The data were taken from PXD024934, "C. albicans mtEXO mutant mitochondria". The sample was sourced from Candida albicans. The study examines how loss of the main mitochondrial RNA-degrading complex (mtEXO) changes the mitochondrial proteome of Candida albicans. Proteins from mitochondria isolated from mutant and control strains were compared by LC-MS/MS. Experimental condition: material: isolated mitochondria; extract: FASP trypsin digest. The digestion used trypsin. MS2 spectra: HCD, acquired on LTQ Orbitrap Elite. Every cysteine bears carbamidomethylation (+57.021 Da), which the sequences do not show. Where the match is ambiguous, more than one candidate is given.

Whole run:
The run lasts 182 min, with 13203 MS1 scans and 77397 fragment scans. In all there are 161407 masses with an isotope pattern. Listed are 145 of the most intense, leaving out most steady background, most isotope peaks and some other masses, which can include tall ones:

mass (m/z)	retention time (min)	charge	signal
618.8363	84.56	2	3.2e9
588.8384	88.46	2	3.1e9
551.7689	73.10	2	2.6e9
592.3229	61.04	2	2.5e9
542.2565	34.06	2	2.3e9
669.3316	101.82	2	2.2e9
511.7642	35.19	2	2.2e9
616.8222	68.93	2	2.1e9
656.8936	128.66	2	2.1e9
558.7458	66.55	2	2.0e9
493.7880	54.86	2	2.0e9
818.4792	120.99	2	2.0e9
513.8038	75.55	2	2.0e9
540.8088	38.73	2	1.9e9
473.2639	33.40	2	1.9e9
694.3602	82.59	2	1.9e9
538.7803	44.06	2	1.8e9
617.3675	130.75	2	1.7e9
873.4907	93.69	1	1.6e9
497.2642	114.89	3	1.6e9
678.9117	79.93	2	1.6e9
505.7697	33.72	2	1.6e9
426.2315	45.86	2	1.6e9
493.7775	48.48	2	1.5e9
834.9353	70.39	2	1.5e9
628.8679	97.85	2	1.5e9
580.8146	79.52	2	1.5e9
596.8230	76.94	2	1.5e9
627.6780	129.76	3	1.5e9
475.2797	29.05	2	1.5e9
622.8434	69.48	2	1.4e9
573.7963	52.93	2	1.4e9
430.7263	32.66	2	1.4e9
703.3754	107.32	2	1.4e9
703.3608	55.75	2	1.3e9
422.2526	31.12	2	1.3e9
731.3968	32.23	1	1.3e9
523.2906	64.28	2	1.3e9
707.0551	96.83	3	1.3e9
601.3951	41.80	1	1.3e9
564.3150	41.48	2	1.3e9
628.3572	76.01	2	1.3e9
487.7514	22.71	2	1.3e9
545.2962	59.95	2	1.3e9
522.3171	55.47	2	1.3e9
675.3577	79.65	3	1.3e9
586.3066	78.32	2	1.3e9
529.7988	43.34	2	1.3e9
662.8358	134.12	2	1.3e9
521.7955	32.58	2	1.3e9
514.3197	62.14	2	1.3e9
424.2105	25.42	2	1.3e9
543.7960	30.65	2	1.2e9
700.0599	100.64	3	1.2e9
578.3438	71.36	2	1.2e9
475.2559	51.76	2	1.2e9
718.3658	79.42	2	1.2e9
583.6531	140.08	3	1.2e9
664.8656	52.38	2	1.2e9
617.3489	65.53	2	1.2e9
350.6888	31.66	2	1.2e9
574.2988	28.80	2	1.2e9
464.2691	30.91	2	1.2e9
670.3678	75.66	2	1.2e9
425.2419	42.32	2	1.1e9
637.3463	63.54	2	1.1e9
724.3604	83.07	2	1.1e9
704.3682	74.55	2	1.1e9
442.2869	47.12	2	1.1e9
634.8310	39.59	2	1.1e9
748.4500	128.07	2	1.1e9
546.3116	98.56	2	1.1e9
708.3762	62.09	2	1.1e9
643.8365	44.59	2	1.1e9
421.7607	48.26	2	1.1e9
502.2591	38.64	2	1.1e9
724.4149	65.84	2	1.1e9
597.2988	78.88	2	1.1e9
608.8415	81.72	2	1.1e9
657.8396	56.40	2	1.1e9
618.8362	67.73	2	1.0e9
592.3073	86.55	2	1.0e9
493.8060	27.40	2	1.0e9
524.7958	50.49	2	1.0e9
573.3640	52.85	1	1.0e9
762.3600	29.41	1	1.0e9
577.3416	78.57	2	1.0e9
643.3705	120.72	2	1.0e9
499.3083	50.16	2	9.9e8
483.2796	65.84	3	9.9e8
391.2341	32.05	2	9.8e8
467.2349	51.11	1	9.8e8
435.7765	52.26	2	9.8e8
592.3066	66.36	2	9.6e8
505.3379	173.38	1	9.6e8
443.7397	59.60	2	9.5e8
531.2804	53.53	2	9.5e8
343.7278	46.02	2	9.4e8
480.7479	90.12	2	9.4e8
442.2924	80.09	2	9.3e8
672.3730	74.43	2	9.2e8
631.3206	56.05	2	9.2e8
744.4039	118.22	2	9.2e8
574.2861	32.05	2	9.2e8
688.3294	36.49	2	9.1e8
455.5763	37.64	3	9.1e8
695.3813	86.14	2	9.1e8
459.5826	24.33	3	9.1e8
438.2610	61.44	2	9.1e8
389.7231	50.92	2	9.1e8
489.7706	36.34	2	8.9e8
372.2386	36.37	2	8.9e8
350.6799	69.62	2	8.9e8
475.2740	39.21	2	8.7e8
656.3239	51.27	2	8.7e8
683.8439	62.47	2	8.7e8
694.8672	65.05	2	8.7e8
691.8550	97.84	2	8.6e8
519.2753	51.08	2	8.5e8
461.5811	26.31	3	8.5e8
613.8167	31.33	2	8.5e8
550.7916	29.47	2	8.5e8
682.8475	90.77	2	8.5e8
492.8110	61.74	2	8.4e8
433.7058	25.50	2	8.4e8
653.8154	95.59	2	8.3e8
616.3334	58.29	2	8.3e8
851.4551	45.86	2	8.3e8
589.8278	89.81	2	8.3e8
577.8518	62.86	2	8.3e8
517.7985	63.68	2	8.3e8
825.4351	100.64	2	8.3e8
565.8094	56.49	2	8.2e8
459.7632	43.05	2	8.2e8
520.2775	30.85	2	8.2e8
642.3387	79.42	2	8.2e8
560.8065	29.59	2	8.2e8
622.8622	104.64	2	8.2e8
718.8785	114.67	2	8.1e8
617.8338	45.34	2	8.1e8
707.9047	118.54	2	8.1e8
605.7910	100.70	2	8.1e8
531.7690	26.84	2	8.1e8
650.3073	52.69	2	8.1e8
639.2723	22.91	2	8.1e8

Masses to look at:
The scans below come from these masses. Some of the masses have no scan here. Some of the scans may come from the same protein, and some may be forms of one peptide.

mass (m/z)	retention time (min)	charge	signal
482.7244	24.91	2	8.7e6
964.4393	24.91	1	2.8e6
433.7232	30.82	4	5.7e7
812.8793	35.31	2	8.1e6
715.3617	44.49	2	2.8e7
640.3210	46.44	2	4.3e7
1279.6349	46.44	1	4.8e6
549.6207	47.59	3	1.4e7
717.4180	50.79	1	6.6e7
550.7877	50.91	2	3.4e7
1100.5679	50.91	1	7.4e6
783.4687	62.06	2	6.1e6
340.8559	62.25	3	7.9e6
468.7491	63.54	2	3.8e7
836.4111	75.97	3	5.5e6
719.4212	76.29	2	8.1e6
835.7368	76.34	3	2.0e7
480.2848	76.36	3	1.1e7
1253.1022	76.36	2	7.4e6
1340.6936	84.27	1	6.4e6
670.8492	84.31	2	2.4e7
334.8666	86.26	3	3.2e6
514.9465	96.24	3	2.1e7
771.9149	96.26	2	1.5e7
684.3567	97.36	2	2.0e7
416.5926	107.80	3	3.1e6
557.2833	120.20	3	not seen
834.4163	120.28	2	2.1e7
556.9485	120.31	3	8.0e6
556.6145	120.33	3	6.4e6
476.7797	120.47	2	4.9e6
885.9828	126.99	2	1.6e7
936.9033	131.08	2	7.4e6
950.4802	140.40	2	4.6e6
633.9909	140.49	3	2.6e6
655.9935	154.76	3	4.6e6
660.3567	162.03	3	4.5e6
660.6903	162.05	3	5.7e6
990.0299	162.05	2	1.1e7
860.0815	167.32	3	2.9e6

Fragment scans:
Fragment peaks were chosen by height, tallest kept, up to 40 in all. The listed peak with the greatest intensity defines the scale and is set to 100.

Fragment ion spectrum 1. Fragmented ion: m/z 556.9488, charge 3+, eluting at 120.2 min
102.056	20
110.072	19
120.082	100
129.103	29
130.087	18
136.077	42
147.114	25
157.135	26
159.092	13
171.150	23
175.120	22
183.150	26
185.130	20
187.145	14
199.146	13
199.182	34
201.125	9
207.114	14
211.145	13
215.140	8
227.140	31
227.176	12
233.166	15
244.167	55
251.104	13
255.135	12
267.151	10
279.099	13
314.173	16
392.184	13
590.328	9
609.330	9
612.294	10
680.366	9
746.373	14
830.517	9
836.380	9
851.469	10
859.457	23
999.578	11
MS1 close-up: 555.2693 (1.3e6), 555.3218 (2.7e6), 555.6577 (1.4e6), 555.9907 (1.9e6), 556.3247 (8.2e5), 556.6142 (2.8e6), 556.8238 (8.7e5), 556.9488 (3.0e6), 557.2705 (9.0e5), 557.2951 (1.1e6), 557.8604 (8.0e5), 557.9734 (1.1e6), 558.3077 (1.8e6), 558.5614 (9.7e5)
Likeliest peptide: VVDYLLESFENDPK at M+1 (confidence 0.90)
Peak labels:
120.08 → immonium F
244.17 → y2
136.08 → immonium Y
199.18 → internal LL-CO
227.14 → y2-NH3
129.10 → y1-H2O
147.11 → y1
171.15 → a2
102.06 → immonium E
130.09 → y1-NH3
314.17 → b3
251.10 → internal DY-CO
392.18 → internal DYL
279.10 → internal DY
199.15 → b2
227.18 → internal LL
836.38 → y7
590.33 → b5

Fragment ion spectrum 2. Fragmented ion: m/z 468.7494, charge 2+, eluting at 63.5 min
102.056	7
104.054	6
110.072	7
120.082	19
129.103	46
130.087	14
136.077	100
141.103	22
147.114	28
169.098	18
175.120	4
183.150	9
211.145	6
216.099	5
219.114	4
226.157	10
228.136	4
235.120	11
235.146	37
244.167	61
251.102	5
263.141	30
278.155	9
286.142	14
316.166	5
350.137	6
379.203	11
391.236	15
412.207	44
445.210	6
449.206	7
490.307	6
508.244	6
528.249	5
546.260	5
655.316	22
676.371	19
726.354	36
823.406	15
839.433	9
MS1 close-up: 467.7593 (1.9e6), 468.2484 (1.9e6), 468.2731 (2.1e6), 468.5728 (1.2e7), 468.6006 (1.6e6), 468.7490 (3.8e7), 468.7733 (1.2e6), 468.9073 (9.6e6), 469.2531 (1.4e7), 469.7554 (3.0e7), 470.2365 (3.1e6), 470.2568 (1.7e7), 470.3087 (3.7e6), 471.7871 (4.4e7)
Likeliest peptide: LPAFETMK (confidence 0.99)
Peak labels:
129.10 → y1-H2O
412.21 → y7²⁺
726.35 → y6
147.11 → y1
655.32 → y5
120.08 → immonium F
823.41 → y7
130.09 → y1-NH3
379.20 → y3
183.15 → a2
278.16 → y2
102.06 → immonium E
449.21 → internal AFET
508.24 → y4
211.15 → b2
104.05 → immonium M
445.21 → internal PAFE
316.17 → internal PAF
546.26 → internal PAFET

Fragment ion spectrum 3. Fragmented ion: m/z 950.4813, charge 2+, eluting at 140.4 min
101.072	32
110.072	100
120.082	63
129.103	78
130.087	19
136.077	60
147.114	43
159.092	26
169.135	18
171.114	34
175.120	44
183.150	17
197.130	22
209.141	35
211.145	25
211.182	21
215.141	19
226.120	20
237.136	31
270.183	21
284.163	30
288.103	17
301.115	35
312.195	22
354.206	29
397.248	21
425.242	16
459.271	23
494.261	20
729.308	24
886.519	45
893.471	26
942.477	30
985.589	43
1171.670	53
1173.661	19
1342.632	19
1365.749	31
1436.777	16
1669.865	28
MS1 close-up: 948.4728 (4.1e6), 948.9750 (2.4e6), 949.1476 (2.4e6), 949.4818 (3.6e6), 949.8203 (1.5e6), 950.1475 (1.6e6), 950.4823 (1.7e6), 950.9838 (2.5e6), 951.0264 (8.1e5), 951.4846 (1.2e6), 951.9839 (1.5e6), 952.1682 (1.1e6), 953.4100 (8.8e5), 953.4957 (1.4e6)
Likeliest peptide: N[+0.9840]GQYAGHWVSNLLGLNR (confidence 0.85); alternatively NGQ[+0.9840]YAGHWVSNLLGLNR (confidence 0.10)
Localization is not certain.
Peak labels (first sequence):
110.07 → immonium H
136.08 → immonium Y
1171.67 → y10
886.52 → y8
175.12 → y1
985.59 → y9
301.12 → b3
101.07 → immonium Q
1365.75 → y12
159.09 → immonium W
729.31 → b7
459.27 → y4
1436.78 → y13

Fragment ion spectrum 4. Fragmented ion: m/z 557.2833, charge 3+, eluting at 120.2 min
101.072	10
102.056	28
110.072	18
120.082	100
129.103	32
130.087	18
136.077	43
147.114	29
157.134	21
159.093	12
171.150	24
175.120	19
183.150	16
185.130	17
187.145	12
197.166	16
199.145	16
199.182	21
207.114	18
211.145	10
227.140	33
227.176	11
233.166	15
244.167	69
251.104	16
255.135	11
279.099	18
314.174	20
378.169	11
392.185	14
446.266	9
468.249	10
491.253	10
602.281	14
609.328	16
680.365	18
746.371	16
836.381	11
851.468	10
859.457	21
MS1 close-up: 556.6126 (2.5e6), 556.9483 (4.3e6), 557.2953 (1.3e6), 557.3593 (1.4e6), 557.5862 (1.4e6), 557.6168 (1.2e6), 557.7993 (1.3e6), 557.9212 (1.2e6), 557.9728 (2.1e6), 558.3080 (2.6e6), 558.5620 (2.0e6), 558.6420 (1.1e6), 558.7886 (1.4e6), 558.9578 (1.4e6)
Likeliest peptide: VVDYLLESFENDPK at M+2 (confidence 0.90)
Peak labels:
120.08 → immonium F
244.17 → y2
136.08 → immonium Y
227.14 → y2-NH3
129.10 → y1-H2O
147.11 → y1
102.06 → immonium E
171.15 → a2
199.18 → internal LL-CO
314.17 → b3
279.10 → internal DY
130.09 → y1-NH3
251.10 → internal DY-CO
199.15 → b2
392.19 → internal DYL
602.28 → y5
378.17 → internal VDY
227.18 → internal LL
836.38 → y7
491.25 → internal VDYL

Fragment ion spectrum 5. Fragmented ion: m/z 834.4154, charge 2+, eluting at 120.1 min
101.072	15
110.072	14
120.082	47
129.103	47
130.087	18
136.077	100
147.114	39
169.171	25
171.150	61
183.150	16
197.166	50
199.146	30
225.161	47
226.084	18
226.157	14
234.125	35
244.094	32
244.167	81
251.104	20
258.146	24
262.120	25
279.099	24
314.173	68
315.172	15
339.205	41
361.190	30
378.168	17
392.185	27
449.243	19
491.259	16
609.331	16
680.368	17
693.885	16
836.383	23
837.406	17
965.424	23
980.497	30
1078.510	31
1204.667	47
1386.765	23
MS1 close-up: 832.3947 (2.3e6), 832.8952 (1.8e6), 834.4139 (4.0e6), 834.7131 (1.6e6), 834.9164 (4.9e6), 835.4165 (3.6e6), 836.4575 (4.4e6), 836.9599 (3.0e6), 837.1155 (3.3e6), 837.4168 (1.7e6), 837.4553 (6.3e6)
Likeliest peptide: VVDYLLESFENDPK (confidence 0.99)
Peak labels:
136.08 → immonium Y
244.17 → y2
314.17 → b3
171.15 → a2
129.10 → y1-H2O
120.08 → immonium F
147.11 → y1
244.09 → internal EN
1078.51 → y9
199.15 → b2
392.19 → internal DYL
279.10 → internal DY
836.38 → y7
965.42 → y8
251.10 → internal DY-CO
130.09 → y1-NH3
226.08 → internal EN-H2O
378.17 → internal VDY
226.16 → y2-H2O

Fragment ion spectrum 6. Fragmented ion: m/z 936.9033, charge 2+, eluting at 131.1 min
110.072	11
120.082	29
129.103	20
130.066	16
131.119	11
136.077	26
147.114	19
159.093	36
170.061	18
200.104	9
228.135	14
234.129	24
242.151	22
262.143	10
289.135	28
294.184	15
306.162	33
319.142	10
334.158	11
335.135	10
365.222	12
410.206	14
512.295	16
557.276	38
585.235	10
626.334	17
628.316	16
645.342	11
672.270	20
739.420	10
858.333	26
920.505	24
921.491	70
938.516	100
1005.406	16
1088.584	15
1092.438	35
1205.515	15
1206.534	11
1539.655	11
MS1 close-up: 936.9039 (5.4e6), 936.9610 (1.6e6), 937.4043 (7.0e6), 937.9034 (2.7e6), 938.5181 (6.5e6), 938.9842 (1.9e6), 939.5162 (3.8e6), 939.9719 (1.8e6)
Likeliest peptide: WFGNYLSFGESCYDK (confidence 0.99)
Peak labels:
159.09 → immonium W
1092.44 → y9
306.16 → a2
120.08 → immonium F
858.33 → y7
136.08 → immonium Y
129.10 → y1-H2O
672.27 → y5
147.11 → y1
1005.41 → y8
1205.52 → y10
1539.66 → y13
334.16 → b2
585.24 → y4
262.14 → y2
319.14 → internal FGN
335.14 → internal GNY

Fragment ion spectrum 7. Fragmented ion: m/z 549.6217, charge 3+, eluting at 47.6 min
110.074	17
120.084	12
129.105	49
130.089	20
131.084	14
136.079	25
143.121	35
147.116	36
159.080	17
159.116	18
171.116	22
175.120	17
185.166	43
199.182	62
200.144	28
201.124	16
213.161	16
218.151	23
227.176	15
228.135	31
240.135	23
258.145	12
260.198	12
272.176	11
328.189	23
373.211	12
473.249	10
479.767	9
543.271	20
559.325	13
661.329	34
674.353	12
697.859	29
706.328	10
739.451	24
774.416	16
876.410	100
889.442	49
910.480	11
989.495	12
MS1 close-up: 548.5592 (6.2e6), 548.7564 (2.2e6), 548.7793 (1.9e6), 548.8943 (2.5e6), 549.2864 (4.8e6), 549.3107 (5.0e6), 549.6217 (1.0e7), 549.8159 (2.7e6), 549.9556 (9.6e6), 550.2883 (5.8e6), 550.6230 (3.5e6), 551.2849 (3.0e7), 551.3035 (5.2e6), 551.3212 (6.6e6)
Likeliest peptide: KYNHIATLTDDDLK (confidence 0.60)
Peak labels:
543.27 → b4
110.07 → immonium H
260.20 → y2
706.33 → y6

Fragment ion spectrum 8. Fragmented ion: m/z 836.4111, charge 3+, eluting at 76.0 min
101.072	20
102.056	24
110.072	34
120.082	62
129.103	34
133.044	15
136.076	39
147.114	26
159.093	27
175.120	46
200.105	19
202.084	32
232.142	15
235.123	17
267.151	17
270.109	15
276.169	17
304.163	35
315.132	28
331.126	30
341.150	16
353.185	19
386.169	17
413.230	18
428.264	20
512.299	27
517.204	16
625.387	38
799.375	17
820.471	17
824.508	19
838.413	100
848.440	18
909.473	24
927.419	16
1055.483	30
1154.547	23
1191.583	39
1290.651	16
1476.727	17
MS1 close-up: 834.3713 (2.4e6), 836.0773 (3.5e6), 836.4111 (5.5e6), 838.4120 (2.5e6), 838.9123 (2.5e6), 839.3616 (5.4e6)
Likeliest peptide: APYPHPVFPQDECENVIVTHR at M+2 (confidence 0.70); alternatively APYPHPVFPQDECEN[+0.9840]VIVTHR at M+1 (confidence 0.10); alternatively APYPHPVFPQ[+0.9840]DECENVIVTHR at M+1 (confidence 0.05)
Either deamidation, or the instrument picked a heavier isotope.
Peak labels (first sequence):
120.08 → immonium F
175.12 → y1
136.08 → immonium Y
625.39 → y5
304.16 → a3
110.07 → immonium H
512.30 → y4
102.06 → immonium E
909.47 → b8
101.07 → immonium Q
413.23 → y3
341.15 → internal PQD
133.04 → immonium C(cam)

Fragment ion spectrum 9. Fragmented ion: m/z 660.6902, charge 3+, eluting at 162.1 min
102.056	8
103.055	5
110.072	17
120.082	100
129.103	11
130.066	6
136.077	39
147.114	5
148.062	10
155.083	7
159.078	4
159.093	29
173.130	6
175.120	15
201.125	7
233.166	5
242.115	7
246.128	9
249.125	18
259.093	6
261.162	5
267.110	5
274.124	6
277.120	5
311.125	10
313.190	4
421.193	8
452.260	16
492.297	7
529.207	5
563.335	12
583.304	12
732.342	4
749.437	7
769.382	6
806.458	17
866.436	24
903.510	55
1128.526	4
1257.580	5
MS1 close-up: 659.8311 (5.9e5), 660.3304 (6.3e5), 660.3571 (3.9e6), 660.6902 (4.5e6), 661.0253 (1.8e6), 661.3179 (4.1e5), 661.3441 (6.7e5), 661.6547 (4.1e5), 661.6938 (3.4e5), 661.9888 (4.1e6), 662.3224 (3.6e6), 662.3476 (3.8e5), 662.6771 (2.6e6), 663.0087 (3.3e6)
Likeliest peptide: CIFLESVAGVPGSVAGFLR at M+1 (confidence 0.90)
Peak labels:
120.08 → immonium F
903.51 → y9
806.46 → y8
452.26 → y9²⁺
175.12 → y1
563.34 → y5
246.13 → a2
102.06 → immonium E
421.19 → b3
749.44 → y7
492.30 → y4
155.08 → internal PG
242.12 → internal PGS
274.12 → b2
233.17 → internal IF-CO
261.16 → internal IF
732.34 → b6-H2O

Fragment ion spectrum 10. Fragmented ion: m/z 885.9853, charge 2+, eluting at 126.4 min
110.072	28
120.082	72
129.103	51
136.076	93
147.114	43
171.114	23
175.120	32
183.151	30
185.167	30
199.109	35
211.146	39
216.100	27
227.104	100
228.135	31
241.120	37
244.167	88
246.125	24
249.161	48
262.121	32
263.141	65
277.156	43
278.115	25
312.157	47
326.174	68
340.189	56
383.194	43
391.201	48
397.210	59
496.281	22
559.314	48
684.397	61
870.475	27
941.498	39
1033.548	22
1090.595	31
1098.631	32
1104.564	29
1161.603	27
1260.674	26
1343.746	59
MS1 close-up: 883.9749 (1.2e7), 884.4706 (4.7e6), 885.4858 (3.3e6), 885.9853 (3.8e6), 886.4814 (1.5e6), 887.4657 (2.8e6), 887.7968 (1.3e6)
Likeliest peptide: IPEVAVQYWPELTPK at M+1 (confidence 0.99)
Peak labels:
136.08 → immonium Y
244.17 → y2
326.17 → internal PEV
684.40 → y6
397.21 → internal PEVA
340.19 → b3
129.10 → y1-H2O
391.20 → internal VQY
147.11 → y1
211.15 → b2
183.15 → a2
1161.60 → y9
870.48 → y7
1260.67 → y10
496.28 → internal PEVAV
1033.55 → y8

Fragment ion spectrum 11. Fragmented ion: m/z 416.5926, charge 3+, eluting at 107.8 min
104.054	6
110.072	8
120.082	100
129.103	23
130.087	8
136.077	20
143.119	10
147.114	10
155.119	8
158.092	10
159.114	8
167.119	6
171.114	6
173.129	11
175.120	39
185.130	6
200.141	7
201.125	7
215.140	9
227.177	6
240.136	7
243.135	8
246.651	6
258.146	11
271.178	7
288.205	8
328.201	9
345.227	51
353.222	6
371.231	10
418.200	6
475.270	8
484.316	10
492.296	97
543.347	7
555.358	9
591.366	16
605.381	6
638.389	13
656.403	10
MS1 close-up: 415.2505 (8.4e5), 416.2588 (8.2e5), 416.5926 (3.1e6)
Likeliest peptide: no confident match

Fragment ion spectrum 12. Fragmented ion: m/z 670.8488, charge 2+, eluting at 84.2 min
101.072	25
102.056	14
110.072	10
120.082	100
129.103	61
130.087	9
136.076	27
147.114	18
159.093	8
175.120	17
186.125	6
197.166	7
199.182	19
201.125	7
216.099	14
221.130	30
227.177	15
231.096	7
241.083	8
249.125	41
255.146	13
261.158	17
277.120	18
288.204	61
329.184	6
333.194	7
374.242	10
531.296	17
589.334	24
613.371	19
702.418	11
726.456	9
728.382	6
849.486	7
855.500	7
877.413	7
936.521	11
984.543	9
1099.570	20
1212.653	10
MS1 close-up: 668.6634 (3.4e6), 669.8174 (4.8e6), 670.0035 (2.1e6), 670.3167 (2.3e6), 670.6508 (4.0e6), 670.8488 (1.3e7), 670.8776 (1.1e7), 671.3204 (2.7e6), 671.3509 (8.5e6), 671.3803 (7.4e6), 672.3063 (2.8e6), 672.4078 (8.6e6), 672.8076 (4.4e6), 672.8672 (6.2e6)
Likeliest peptide: FEQSFISQLNK (confidence 0.99)
Peak labels:
120.08 → immonium F
129.10 → y1-H2O
249.13 → a2
101.07 → immonium Q
589.33 → y5
147.11 → y1
277.12 → b2
261.16 → y2
102.06 → immonium E
936.52 → y8
702.42 → y6
374.24 → y3
130.09 → y1-NH3
849.49 → y7
329.18 → internal ISQ
Looks chimeric with: KLDEELPIDLR, charge 2, m/z 670.88; its peaks: y1 175.12, y2 288.20, y5 613.37, y6 726.46, b6 728.38, y7 855.50, y8 984.54, y9 1099.57, y10 1212.65

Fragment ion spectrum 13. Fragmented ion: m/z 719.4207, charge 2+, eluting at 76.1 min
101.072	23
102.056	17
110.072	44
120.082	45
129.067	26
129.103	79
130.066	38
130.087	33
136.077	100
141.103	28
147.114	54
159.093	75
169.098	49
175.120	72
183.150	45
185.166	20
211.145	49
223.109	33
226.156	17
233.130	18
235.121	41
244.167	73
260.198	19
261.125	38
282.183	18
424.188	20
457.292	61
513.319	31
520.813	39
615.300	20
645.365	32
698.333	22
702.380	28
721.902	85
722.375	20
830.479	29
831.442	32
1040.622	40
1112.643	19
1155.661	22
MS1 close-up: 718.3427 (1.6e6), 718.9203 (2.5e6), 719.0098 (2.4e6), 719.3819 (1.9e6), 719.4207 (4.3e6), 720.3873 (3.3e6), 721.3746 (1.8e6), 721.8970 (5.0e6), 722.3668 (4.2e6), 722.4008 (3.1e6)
Likeliest peptide: APILEQHQIFLK at M+1 (confidence 0.55)
Peak labels:
129.10 → y1-H2O
147.11 → y1
169.10 → b2
120.08 → immonium F
110.07 → immonium H
130.09 → y1-NH3
141.10 → a2
101.07 → immonium Q
1155.66 → y9
260.20 → y2
282.18 → b3
102.06 → immonium E

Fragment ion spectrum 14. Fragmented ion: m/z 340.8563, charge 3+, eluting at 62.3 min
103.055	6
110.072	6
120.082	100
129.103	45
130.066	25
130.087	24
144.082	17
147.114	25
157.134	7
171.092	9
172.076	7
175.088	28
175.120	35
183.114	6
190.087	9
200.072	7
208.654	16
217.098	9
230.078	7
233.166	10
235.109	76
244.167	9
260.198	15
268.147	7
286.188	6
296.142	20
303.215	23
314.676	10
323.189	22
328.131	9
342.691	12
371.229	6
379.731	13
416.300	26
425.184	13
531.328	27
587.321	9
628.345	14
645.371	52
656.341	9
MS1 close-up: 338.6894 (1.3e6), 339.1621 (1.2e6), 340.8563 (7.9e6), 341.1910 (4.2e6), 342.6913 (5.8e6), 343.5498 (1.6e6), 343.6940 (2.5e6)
Likeliest peptide: DFINDLKR (confidence 0.99)
Peak labels:
120.08 → immonium F
235.11 → a2
645.37 → y5
175.12 → y1
531.33 → y4
416.30 → y3
303.22 → y2
323.19 → y5²⁺
208.65 → y3²⁺
628.35 → y5-NH3
379.73 → y6²⁺
314.68 → y5-NH3²⁺
230.08 → internal ND
286.19 → y2-NH3

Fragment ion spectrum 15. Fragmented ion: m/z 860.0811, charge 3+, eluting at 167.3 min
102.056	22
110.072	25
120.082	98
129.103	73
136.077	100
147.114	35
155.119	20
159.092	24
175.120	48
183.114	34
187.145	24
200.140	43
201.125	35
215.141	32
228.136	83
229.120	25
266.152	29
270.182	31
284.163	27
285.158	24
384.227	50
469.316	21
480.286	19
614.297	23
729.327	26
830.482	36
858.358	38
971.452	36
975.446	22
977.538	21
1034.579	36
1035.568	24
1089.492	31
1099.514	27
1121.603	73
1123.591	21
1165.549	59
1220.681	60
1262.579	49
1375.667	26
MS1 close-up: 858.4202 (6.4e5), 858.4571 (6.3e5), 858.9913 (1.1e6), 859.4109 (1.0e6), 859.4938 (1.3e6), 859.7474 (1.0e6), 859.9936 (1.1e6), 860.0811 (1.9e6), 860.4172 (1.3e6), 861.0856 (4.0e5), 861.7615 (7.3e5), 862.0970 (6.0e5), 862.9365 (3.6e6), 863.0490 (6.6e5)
Likeliest peptide: SKSDNSELNNIIYQLEDFYER at M+1 (confidence 0.99)
Peak labels:
136.08 → immonium Y
120.08 → immonium F
1262.58 → y9
175.12 → y1
971.45 → y7
1089.49 → b10
1099.51 → y8
1375.67 → y10
729.33 → y5
285.16 → b3-H2O
614.30 → y4
102.06 → immonium E
975.45 → b9

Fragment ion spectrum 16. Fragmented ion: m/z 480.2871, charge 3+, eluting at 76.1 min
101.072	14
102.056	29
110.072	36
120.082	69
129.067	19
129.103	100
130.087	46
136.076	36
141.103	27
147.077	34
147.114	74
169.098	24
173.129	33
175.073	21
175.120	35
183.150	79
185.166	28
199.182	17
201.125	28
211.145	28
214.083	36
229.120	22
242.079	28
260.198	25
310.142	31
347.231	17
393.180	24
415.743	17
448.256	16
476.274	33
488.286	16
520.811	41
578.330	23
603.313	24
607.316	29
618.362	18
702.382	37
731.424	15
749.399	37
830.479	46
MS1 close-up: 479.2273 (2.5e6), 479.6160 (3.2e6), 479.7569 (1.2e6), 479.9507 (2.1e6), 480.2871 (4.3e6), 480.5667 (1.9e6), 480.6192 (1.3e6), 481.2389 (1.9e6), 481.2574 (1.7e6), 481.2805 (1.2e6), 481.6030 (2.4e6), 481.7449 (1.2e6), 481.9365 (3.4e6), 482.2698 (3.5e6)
Likeliest peptide: APILEQHQIFLK at M+2 (confidence 0.65)
Peak labels:
129.10 → y1-H2O
147.11 → y1
120.08 → immonium F
130.09 → y1-NH3
110.07 → immonium H
102.06 → immonium E
141.10 → a2
260.20 → y2
169.10 → b2
578.33 → y9²⁺
101.07 → immonium Q

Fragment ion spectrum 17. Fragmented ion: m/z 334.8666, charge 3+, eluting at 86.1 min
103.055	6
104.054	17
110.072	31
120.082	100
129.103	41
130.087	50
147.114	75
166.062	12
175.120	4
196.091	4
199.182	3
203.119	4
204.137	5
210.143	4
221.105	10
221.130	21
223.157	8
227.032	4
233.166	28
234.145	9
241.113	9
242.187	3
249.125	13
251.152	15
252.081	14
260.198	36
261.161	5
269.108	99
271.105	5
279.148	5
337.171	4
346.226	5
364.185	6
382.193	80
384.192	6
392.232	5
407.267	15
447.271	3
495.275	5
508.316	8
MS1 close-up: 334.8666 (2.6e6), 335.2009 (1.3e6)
Likeliest peptide: MHLLTFIK (confidence 0.99)
Peak labels:
120.08 → immonium F
269.11 → b2
382.19 → b3
147.11 → y1
130.09 → y1-NH3
129.10 → y1-H2O
260.20 → y2
110.07 → immonium H
233.17 → internal FI-CO
221.13 → internal TF-CO
104.05 → immonium M
407.27 → y3
251.15 → internal HL
249.13 → internal TF
241.11 → a2
508.32 → y4
223.16 → internal HL-CO
364.19 → b3-H2O
495.28 → b4
261.16 → internal FI
204.14 → y3²⁺
242.19 → y2-H2O

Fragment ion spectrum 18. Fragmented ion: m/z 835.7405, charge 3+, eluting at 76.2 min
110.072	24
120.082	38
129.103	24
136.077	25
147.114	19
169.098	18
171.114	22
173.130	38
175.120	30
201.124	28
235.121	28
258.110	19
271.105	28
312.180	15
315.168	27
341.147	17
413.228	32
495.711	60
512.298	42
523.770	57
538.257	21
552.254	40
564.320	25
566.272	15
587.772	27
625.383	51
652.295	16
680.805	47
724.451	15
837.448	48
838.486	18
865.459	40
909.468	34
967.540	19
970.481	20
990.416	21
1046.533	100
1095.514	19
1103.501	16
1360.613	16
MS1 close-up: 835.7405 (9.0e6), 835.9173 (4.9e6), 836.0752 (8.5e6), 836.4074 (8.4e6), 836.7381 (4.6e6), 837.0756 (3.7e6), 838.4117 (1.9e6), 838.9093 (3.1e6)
Likeliest peptide: APYPHPVFPQDECENVIVTHR (confidence 0.99)
Peak labels:
625.38 → y5
512.30 → y4
120.08 → immonium F
909.47 → b8
413.23 → y3
175.12 → y1
136.08 → immonium Y
110.07 → immonium H
970.48 → y16²⁺
967.54 → y8
169.10 → b2
341.15 → internal PQD
312.18 → y2
724.45 → y6
566.27 → b5

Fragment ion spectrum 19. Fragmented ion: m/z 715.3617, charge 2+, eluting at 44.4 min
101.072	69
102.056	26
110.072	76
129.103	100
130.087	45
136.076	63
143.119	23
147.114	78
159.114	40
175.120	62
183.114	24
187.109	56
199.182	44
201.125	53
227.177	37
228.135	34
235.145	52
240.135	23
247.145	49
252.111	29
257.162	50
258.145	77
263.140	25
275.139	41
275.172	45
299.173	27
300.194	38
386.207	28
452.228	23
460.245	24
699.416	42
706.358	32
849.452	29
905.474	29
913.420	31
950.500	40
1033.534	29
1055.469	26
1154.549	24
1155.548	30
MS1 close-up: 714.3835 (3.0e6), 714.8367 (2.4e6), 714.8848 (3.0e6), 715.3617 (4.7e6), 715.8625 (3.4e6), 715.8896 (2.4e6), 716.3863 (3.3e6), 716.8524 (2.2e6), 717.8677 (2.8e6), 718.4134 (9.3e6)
Likeliest peptide: EVNHTFANLEQK (confidence 0.90)
Peak labels:
129.10 → y1-H2O
147.11 → y1
258.15 → y2-NH3
110.07 → immonium H
101.07 → immonium Q
201.13 → a2
257.16 → y2-H2O
130.09 → y1-NH3
275.17 → y2
950.50 → y8
706.36 → prec-H2O²⁺
913.42 → b8
1155.55 → b10
849.45 → y7
386.21 → y3-H2O
299.17 → internal ANL
102.06 → a1
452.23 → internal VNHT

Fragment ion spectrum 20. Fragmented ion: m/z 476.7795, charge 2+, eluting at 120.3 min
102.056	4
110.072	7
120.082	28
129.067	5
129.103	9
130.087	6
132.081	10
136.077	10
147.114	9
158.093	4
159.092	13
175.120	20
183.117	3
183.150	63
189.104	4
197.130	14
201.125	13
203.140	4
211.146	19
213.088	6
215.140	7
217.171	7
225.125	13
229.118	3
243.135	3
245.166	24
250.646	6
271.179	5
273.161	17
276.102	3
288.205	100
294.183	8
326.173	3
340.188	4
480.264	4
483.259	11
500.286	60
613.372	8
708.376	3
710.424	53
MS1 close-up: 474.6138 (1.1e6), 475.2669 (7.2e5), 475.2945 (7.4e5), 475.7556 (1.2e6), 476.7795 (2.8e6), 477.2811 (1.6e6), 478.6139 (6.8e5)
Likeliest peptide: [+42.0106]-SLPIPDLR (confidence 0.99)
Peak labels:
288.21 → y2
183.15 → internal LP-CO
500.29 → y4
710.42 → y6
175.12 → y1
211.15 → internal LP
201.13 → internal DL-CO
225.13 → b2-H2O
483.26 → y4-NH3
613.37 → y5
215.14 → a2
250.65 → y4²⁺
213.09 → internal PD
271.18 → y2-NH3
102.06 → a1
340.19 → b3
158.09 → y1-NH3
229.12 → internal DL
243.14 → b2
326.17 → internal IPD

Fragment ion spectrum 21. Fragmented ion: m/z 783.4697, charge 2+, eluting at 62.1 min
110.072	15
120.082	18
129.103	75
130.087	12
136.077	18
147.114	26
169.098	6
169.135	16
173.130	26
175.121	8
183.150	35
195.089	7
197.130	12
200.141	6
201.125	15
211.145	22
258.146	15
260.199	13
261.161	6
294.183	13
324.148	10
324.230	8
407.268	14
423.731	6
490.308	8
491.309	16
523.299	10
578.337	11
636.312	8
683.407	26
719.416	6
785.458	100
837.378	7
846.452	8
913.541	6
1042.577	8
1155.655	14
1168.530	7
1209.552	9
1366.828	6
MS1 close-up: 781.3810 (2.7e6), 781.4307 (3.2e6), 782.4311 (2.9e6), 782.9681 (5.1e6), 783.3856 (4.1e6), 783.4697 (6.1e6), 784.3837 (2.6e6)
Likeliest peptide: KAPILEQHQIFLK at M+1 (confidence 0.99)
Peak labels:
785.46 → y6
129.10 → y1-H2O
183.15 → internal PI-CO
683.41 → y11²⁺
147.11 → y1
211.15 → internal PI
120.08 → immonium F
110.07 → immonium H
1155.66 → y9
407.27 → y3
260.20 → y2
130.09 → y1-NH3
578.34 → y9²⁺
523.30 → b9²⁺
1042.58 → y8
324.23 → internal PIL
200.14 → b2
261.16 → internal IF
169.10 → internal AP
913.54 → y7

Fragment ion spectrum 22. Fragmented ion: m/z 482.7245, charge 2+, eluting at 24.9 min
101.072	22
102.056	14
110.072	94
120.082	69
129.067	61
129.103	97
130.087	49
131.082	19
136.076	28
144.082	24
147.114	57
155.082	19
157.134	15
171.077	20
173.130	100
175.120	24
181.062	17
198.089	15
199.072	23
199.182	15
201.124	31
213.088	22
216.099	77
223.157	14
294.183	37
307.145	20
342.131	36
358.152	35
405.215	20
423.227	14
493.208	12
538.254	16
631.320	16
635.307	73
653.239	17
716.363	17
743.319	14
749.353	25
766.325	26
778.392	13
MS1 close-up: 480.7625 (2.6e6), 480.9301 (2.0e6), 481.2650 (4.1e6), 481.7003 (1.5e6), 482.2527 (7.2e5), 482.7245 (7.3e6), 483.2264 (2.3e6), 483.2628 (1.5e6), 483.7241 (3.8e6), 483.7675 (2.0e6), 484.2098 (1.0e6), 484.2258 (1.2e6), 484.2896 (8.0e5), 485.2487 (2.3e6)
Likeliest peptide: TNNPDEFK (confidence 0.99)
Peak labels:
129.10 → y1-H2O
216.10 → b2
635.31 → y5
120.08 → immonium F
147.11 → y1
130.09 → y1-NH3
294.18 → y2
342.13 → internal PDE
749.35 → y6
199.07 → b2-NH3
405.22 → y3-H2O
538.25 → y4
198.09 → b2-H2O
102.06 → immonium E
423.23 → y3

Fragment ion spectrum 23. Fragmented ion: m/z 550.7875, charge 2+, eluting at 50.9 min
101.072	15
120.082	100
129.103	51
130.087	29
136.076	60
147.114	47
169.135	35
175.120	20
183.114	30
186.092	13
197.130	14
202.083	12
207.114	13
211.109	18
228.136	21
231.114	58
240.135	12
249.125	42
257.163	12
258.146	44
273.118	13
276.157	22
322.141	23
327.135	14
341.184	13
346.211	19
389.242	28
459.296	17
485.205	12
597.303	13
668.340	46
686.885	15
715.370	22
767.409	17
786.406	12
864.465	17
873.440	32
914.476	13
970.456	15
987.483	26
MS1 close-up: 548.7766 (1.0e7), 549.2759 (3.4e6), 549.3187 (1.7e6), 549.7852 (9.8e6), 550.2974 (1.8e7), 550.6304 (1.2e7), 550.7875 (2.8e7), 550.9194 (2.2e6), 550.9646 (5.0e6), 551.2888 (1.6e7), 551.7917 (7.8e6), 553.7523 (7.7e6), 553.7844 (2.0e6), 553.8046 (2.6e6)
Likeliest peptide: INSAYYLEK (confidence 0.99)
Peak labels:
136.08 → immonium Y
129.10 → y1-H2O
147.11 → y1
258.15 → y2-H2O
873.44 → y7
130.09 → y1-NH3
389.24 → y3
987.48 → y8
322.14 → internal SAY
276.16 → y2
715.37 → y5
228.14 → b2
211.11 → b2-NH3
970.46 → y8-NH3
485.21 → internal SAYY
786.41 → y6

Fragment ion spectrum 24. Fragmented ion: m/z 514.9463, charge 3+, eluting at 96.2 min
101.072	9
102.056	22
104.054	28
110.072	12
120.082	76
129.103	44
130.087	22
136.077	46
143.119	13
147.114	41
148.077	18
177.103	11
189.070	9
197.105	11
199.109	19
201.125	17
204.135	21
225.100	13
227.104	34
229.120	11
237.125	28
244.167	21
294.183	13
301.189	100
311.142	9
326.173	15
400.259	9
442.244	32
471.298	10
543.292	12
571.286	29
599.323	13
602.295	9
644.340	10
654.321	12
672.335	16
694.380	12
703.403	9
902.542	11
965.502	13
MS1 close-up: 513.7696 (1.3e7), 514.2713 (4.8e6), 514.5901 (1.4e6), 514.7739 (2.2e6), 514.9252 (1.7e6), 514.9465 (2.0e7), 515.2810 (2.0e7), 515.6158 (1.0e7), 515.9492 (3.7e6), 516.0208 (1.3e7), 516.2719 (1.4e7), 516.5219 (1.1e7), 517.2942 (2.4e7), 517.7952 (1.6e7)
Likeliest peptide: TYSHLLDELAVPGK (confidence 0.90)
Peak labels:
301.19 → y3
136.08 → immonium Y
129.10 → y1-H2O
147.11 → y1
237.13 → a2
102.06 → immonium E
130.09 → y1-NH3
204.14 → y2
110.07 → immonium H
471.30 → y5
400.26 → y4
602.30 → b5

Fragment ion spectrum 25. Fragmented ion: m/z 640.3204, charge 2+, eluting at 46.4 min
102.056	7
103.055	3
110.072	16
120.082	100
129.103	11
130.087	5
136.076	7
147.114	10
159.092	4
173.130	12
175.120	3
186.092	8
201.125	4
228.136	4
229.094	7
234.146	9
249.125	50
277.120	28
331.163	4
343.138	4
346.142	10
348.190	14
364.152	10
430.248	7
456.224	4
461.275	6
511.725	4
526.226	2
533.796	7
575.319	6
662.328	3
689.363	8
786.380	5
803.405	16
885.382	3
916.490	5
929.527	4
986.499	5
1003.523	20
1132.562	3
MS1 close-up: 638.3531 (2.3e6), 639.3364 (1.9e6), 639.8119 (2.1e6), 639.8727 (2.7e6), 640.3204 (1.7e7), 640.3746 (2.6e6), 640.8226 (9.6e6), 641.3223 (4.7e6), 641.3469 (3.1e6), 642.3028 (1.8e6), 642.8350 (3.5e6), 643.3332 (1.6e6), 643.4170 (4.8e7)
Likeliest peptide: FESLNNNLNSK (confidence 0.99)
Peak labels:
120.08 → immonium F
249.13 → a2
277.12 → b2
1003.52 → y9
803.41 → y7
348.19 → y3
173.13 → internal SL-CO
129.10 → y1-H2O
364.15 → b3
147.11 → y1
346.14 → b3-H2O
234.15 → y2
689.36 → y6
102.06 → immonium E
229.09 → internal NN
461.28 → y4
575.32 → y5
986.50 → y9-NH3
786.38 → y7-NH3
130.09 → y1-NH3
916.49 → y8
201.13 → internal SL
228.14 → internal LN
456.22 → internal LNNN
343.14 → internal NNN
331.16 → y3-NH3
1132.56 → y10

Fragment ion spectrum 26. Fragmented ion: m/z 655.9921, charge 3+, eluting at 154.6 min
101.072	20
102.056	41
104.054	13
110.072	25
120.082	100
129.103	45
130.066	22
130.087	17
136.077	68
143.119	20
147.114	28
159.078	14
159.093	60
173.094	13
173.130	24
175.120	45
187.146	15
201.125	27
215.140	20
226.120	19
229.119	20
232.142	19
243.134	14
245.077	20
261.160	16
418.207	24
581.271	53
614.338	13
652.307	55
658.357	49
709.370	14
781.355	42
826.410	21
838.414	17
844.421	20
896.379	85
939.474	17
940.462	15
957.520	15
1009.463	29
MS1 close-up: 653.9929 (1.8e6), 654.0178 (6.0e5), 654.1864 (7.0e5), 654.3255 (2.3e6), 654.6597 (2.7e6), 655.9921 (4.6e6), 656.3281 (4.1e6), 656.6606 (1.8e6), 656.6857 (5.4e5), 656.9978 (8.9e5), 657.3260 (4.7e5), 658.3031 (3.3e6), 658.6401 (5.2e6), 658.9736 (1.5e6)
Likeliest peptide: DKAWIETLLDEAYNER (confidence 0.99)
Peak labels:
896.38 → y7
136.08 → immonium Y
159.09 → immonium W
652.31 → y5
581.27 → y4
175.12 → y1
781.36 → y6
102.06 → immonium E
1009.46 → y8
201.13 → internal LD-CO
418.21 → y3
826.41 → y13²⁺
229.12 → internal LD
844.42 → b7
245.08 → internal DE
215.14 → internal TL
226.12 → b2-H2O
957.52 → b8
187.15 → internal TL-CO
243.13 → internal IE
614.34 → b5

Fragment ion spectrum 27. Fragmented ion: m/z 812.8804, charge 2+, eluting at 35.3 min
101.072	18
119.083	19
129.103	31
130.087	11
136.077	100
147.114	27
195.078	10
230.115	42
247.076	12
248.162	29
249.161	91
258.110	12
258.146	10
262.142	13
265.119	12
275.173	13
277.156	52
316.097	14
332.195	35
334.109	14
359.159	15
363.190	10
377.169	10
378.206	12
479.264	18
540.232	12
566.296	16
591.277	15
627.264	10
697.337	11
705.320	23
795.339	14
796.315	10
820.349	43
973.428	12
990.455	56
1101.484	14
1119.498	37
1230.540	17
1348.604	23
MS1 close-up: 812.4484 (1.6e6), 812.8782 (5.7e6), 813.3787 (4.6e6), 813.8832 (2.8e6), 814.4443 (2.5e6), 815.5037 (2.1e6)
Likeliest peptide: IYTQEGIDNNNDTK (confidence 0.99)
Peak labels:
136.08 → immonium Y
249.16 → a2
990.46 → y9
277.16 → b2
820.35 → y7
230.12 → internal TQ
1119.50 → y10
129.10 → y1-H2O
248.16 → y2
147.11 → y1
1348.60 → y12
705.32 → y6
101.07 → immonium Q
1230.54 → y11-NH3
591.28 → y5
359.16 → internal TQE
1101.48 → y10-H2O
258.11 → internal QE
973.43 → y9-NH3
265.12 → internal YT
378.21 → b3
130.09 → y1-NH3
363.19 → y3

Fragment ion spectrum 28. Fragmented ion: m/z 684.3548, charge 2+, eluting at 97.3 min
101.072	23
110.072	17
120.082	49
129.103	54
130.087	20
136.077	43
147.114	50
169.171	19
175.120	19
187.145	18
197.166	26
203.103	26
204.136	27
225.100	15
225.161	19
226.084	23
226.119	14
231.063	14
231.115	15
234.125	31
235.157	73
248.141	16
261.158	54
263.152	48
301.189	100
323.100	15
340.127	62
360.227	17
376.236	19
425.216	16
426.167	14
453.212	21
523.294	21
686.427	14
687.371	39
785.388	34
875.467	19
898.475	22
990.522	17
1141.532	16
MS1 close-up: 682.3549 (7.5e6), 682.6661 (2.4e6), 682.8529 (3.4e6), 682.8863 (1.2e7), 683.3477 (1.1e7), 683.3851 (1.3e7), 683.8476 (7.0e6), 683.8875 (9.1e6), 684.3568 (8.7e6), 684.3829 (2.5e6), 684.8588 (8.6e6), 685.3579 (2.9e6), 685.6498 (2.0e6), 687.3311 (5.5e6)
Likeliest peptide: QNNLIFDYVNK (confidence 0.99)
Peak labels:
340.13 → b3-NH3
261.16 → y2
129.10 → y1-H2O
147.11 → y1
120.08 → immonium F
136.08 → immonium Y
785.39 → y6
101.07 → a1
226.08 → b2-NH3
898.48 → y7
453.21 → b4-NH3
523.29 → y4
130.09 → y1-NH3
360.23 → y3
225.10 → b2-H2O
426.17 → internal FDY

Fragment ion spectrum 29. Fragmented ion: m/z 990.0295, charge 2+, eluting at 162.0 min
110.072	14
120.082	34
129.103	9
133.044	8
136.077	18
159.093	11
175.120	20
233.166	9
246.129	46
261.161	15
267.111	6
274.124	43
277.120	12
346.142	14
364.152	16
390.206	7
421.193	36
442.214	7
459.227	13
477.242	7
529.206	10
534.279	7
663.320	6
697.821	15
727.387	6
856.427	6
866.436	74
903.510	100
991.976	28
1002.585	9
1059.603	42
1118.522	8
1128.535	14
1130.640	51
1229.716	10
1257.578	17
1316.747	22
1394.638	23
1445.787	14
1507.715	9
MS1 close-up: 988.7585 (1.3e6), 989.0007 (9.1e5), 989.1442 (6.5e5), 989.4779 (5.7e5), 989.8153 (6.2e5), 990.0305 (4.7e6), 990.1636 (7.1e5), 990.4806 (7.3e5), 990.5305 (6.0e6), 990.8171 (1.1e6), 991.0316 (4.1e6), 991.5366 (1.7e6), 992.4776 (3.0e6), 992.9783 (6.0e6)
Likeliest peptide: CIFLESVAGVPGSVAGFLR (confidence 0.99)
Peak labels:
903.51 → y9
1130.64 → y12
246.13 → a2
274.12 → b2
1059.60 → y11
421.19 → b3
120.08 → immonium F
1316.75 → y14
175.12 → y1
261.16 → internal IF
1445.79 → y15
1229.72 → y13
233.17 → internal IF-CO
1002.59 → y10
133.04 → a1
534.28 → b4
390.21 → internal FLE
477.24 → internal FLES
663.32 → b5

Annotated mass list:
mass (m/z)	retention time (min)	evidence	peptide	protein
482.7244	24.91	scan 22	TNNPDEFK	AOX2
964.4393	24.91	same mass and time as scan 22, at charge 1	TNNPDEFK	AOX2
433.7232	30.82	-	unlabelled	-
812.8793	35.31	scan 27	IYTQEGIDNNNDTK	AOX2
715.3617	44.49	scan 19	EVNHTFANLEQK	AOX2
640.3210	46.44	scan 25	FESLNNNLNSK	RPN9
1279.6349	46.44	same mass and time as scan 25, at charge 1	FESLNNNLNSK	RPN9
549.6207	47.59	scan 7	KYNHIATLTDDDLK (uncertain)	Uncharacterized protein (A0A1D8PMD7), if the peptide is right
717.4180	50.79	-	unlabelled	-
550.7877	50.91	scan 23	INSAYYLEK	RPN9
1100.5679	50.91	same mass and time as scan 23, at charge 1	INSAYYLEK	RPN9
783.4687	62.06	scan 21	KAPILEQHQIFLK at M+1	RPN9
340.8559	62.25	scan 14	DFINDLKR	RPN9
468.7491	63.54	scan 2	LPAFETMK	AOX2
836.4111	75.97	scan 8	APYPHPVFPQDECENVIVTHR at M+2 (uncertain)	a variant or close relative of AOX2
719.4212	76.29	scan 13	APILEQHQIFLK at M+1 (uncertain)	RPN9, if the peptide is right
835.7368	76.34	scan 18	APYPHPVFPQDECENVIVTHR	a variant or close relative of AOX2
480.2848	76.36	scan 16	APILEQHQIFLK at M+2 (uncertain)	RPN9, if the peptide is right
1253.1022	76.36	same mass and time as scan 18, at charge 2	APYPHPVFPQDECENVIVTHR	a variant or close relative of AOX2
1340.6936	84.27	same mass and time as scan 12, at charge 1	FEQSFISQLNK	Uncharacterized protein (A0A1D8PMD7)
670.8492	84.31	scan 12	FEQSFISQLNK	Uncharacterized protein (A0A1D8PMD7)
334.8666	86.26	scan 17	MHLLTFIK	AOX2 (or a close relative)
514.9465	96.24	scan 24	TYSHLLDELAVPGK	AOX2
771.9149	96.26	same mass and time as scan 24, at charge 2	TYSHLLDELAVPGK	AOX2
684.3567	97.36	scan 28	QNNLIFDYVNK	DUF1748 family protein (A0A1D8PDZ3)
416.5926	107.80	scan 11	unlabelled	-
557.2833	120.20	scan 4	VVDYLLESFENDPK at M+2	RPN9
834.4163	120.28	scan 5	VVDYLLESFENDPK	RPN9
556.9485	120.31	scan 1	VVDYLLESFENDPK at M+1	RPN9
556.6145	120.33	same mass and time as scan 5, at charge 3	VVDYLLESFENDPK	RPN9
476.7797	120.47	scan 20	[+42.0106]-SLPIPDLR	Uncharacterized protein (A0A1D8PMD7)
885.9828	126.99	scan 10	IPEVAVQYWPELTPK at M+1	AOX2
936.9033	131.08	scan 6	WFGNYLSFGESCYDK	DUF1748 family protein (A0A1D8PDZ3)
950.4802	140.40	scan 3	N[+0.9840]GQYAGHWVSNLLGLNR (site uncertain)	Uncharacterized protein (A0A1D8PMD7)
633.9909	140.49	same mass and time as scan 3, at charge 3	N[+0.9840]GQYAGHWVSNLLGLNR (site uncertain)	Uncharacterized protein (A0A1D8PMD7)
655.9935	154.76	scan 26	DKAWIETLLDEAYNER	AOX2
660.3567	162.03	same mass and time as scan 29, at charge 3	CIFLESVAGVPGSVAGFLR	AOX2
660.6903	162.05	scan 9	CIFLESVAGVPGSVAGFLR at M+1	AOX2
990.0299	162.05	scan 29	CIFLESVAGVPGSVAGFLR	AOX2
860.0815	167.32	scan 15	SKSDNSELNNIIYQLEDFYER at M+1	RPN9

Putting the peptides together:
- Scans 1, 4, 5, 14, 15, 21, 23 and 25: 6 peptides of Proteasome regulatory particle lid subunit (RPN9, A0A1D8PGA6). These scans cover residues 16-36, 83-96, 108-115, 184-203 and 307-319 of its 413 residues. Scans 13 and 16 may belong here too.
- Scans 2, 8, 9, 10, 17, 18, 19, 22, 24, 26, 27 and 29: 10 peptides of Alternative oxidase 2, mitochondrial (AOX2, Q9UV71) or of its close relatives.
- Scans 3, 12 and 20: 3 peptides of Uncharacterized protein (CAALFM_C405620CA, A0A1D8PMD7). These scans cover residues 2-20 and 122-138 of its 153 residues. Scan 7 may belong here too.
- Scans 6 and 28: 2 peptides of DUF1748 family protein (CAALFM_C107060CA, A0A1D8PDZ3). These scans cover residues 44-58 and 71-81 of its 103 residues.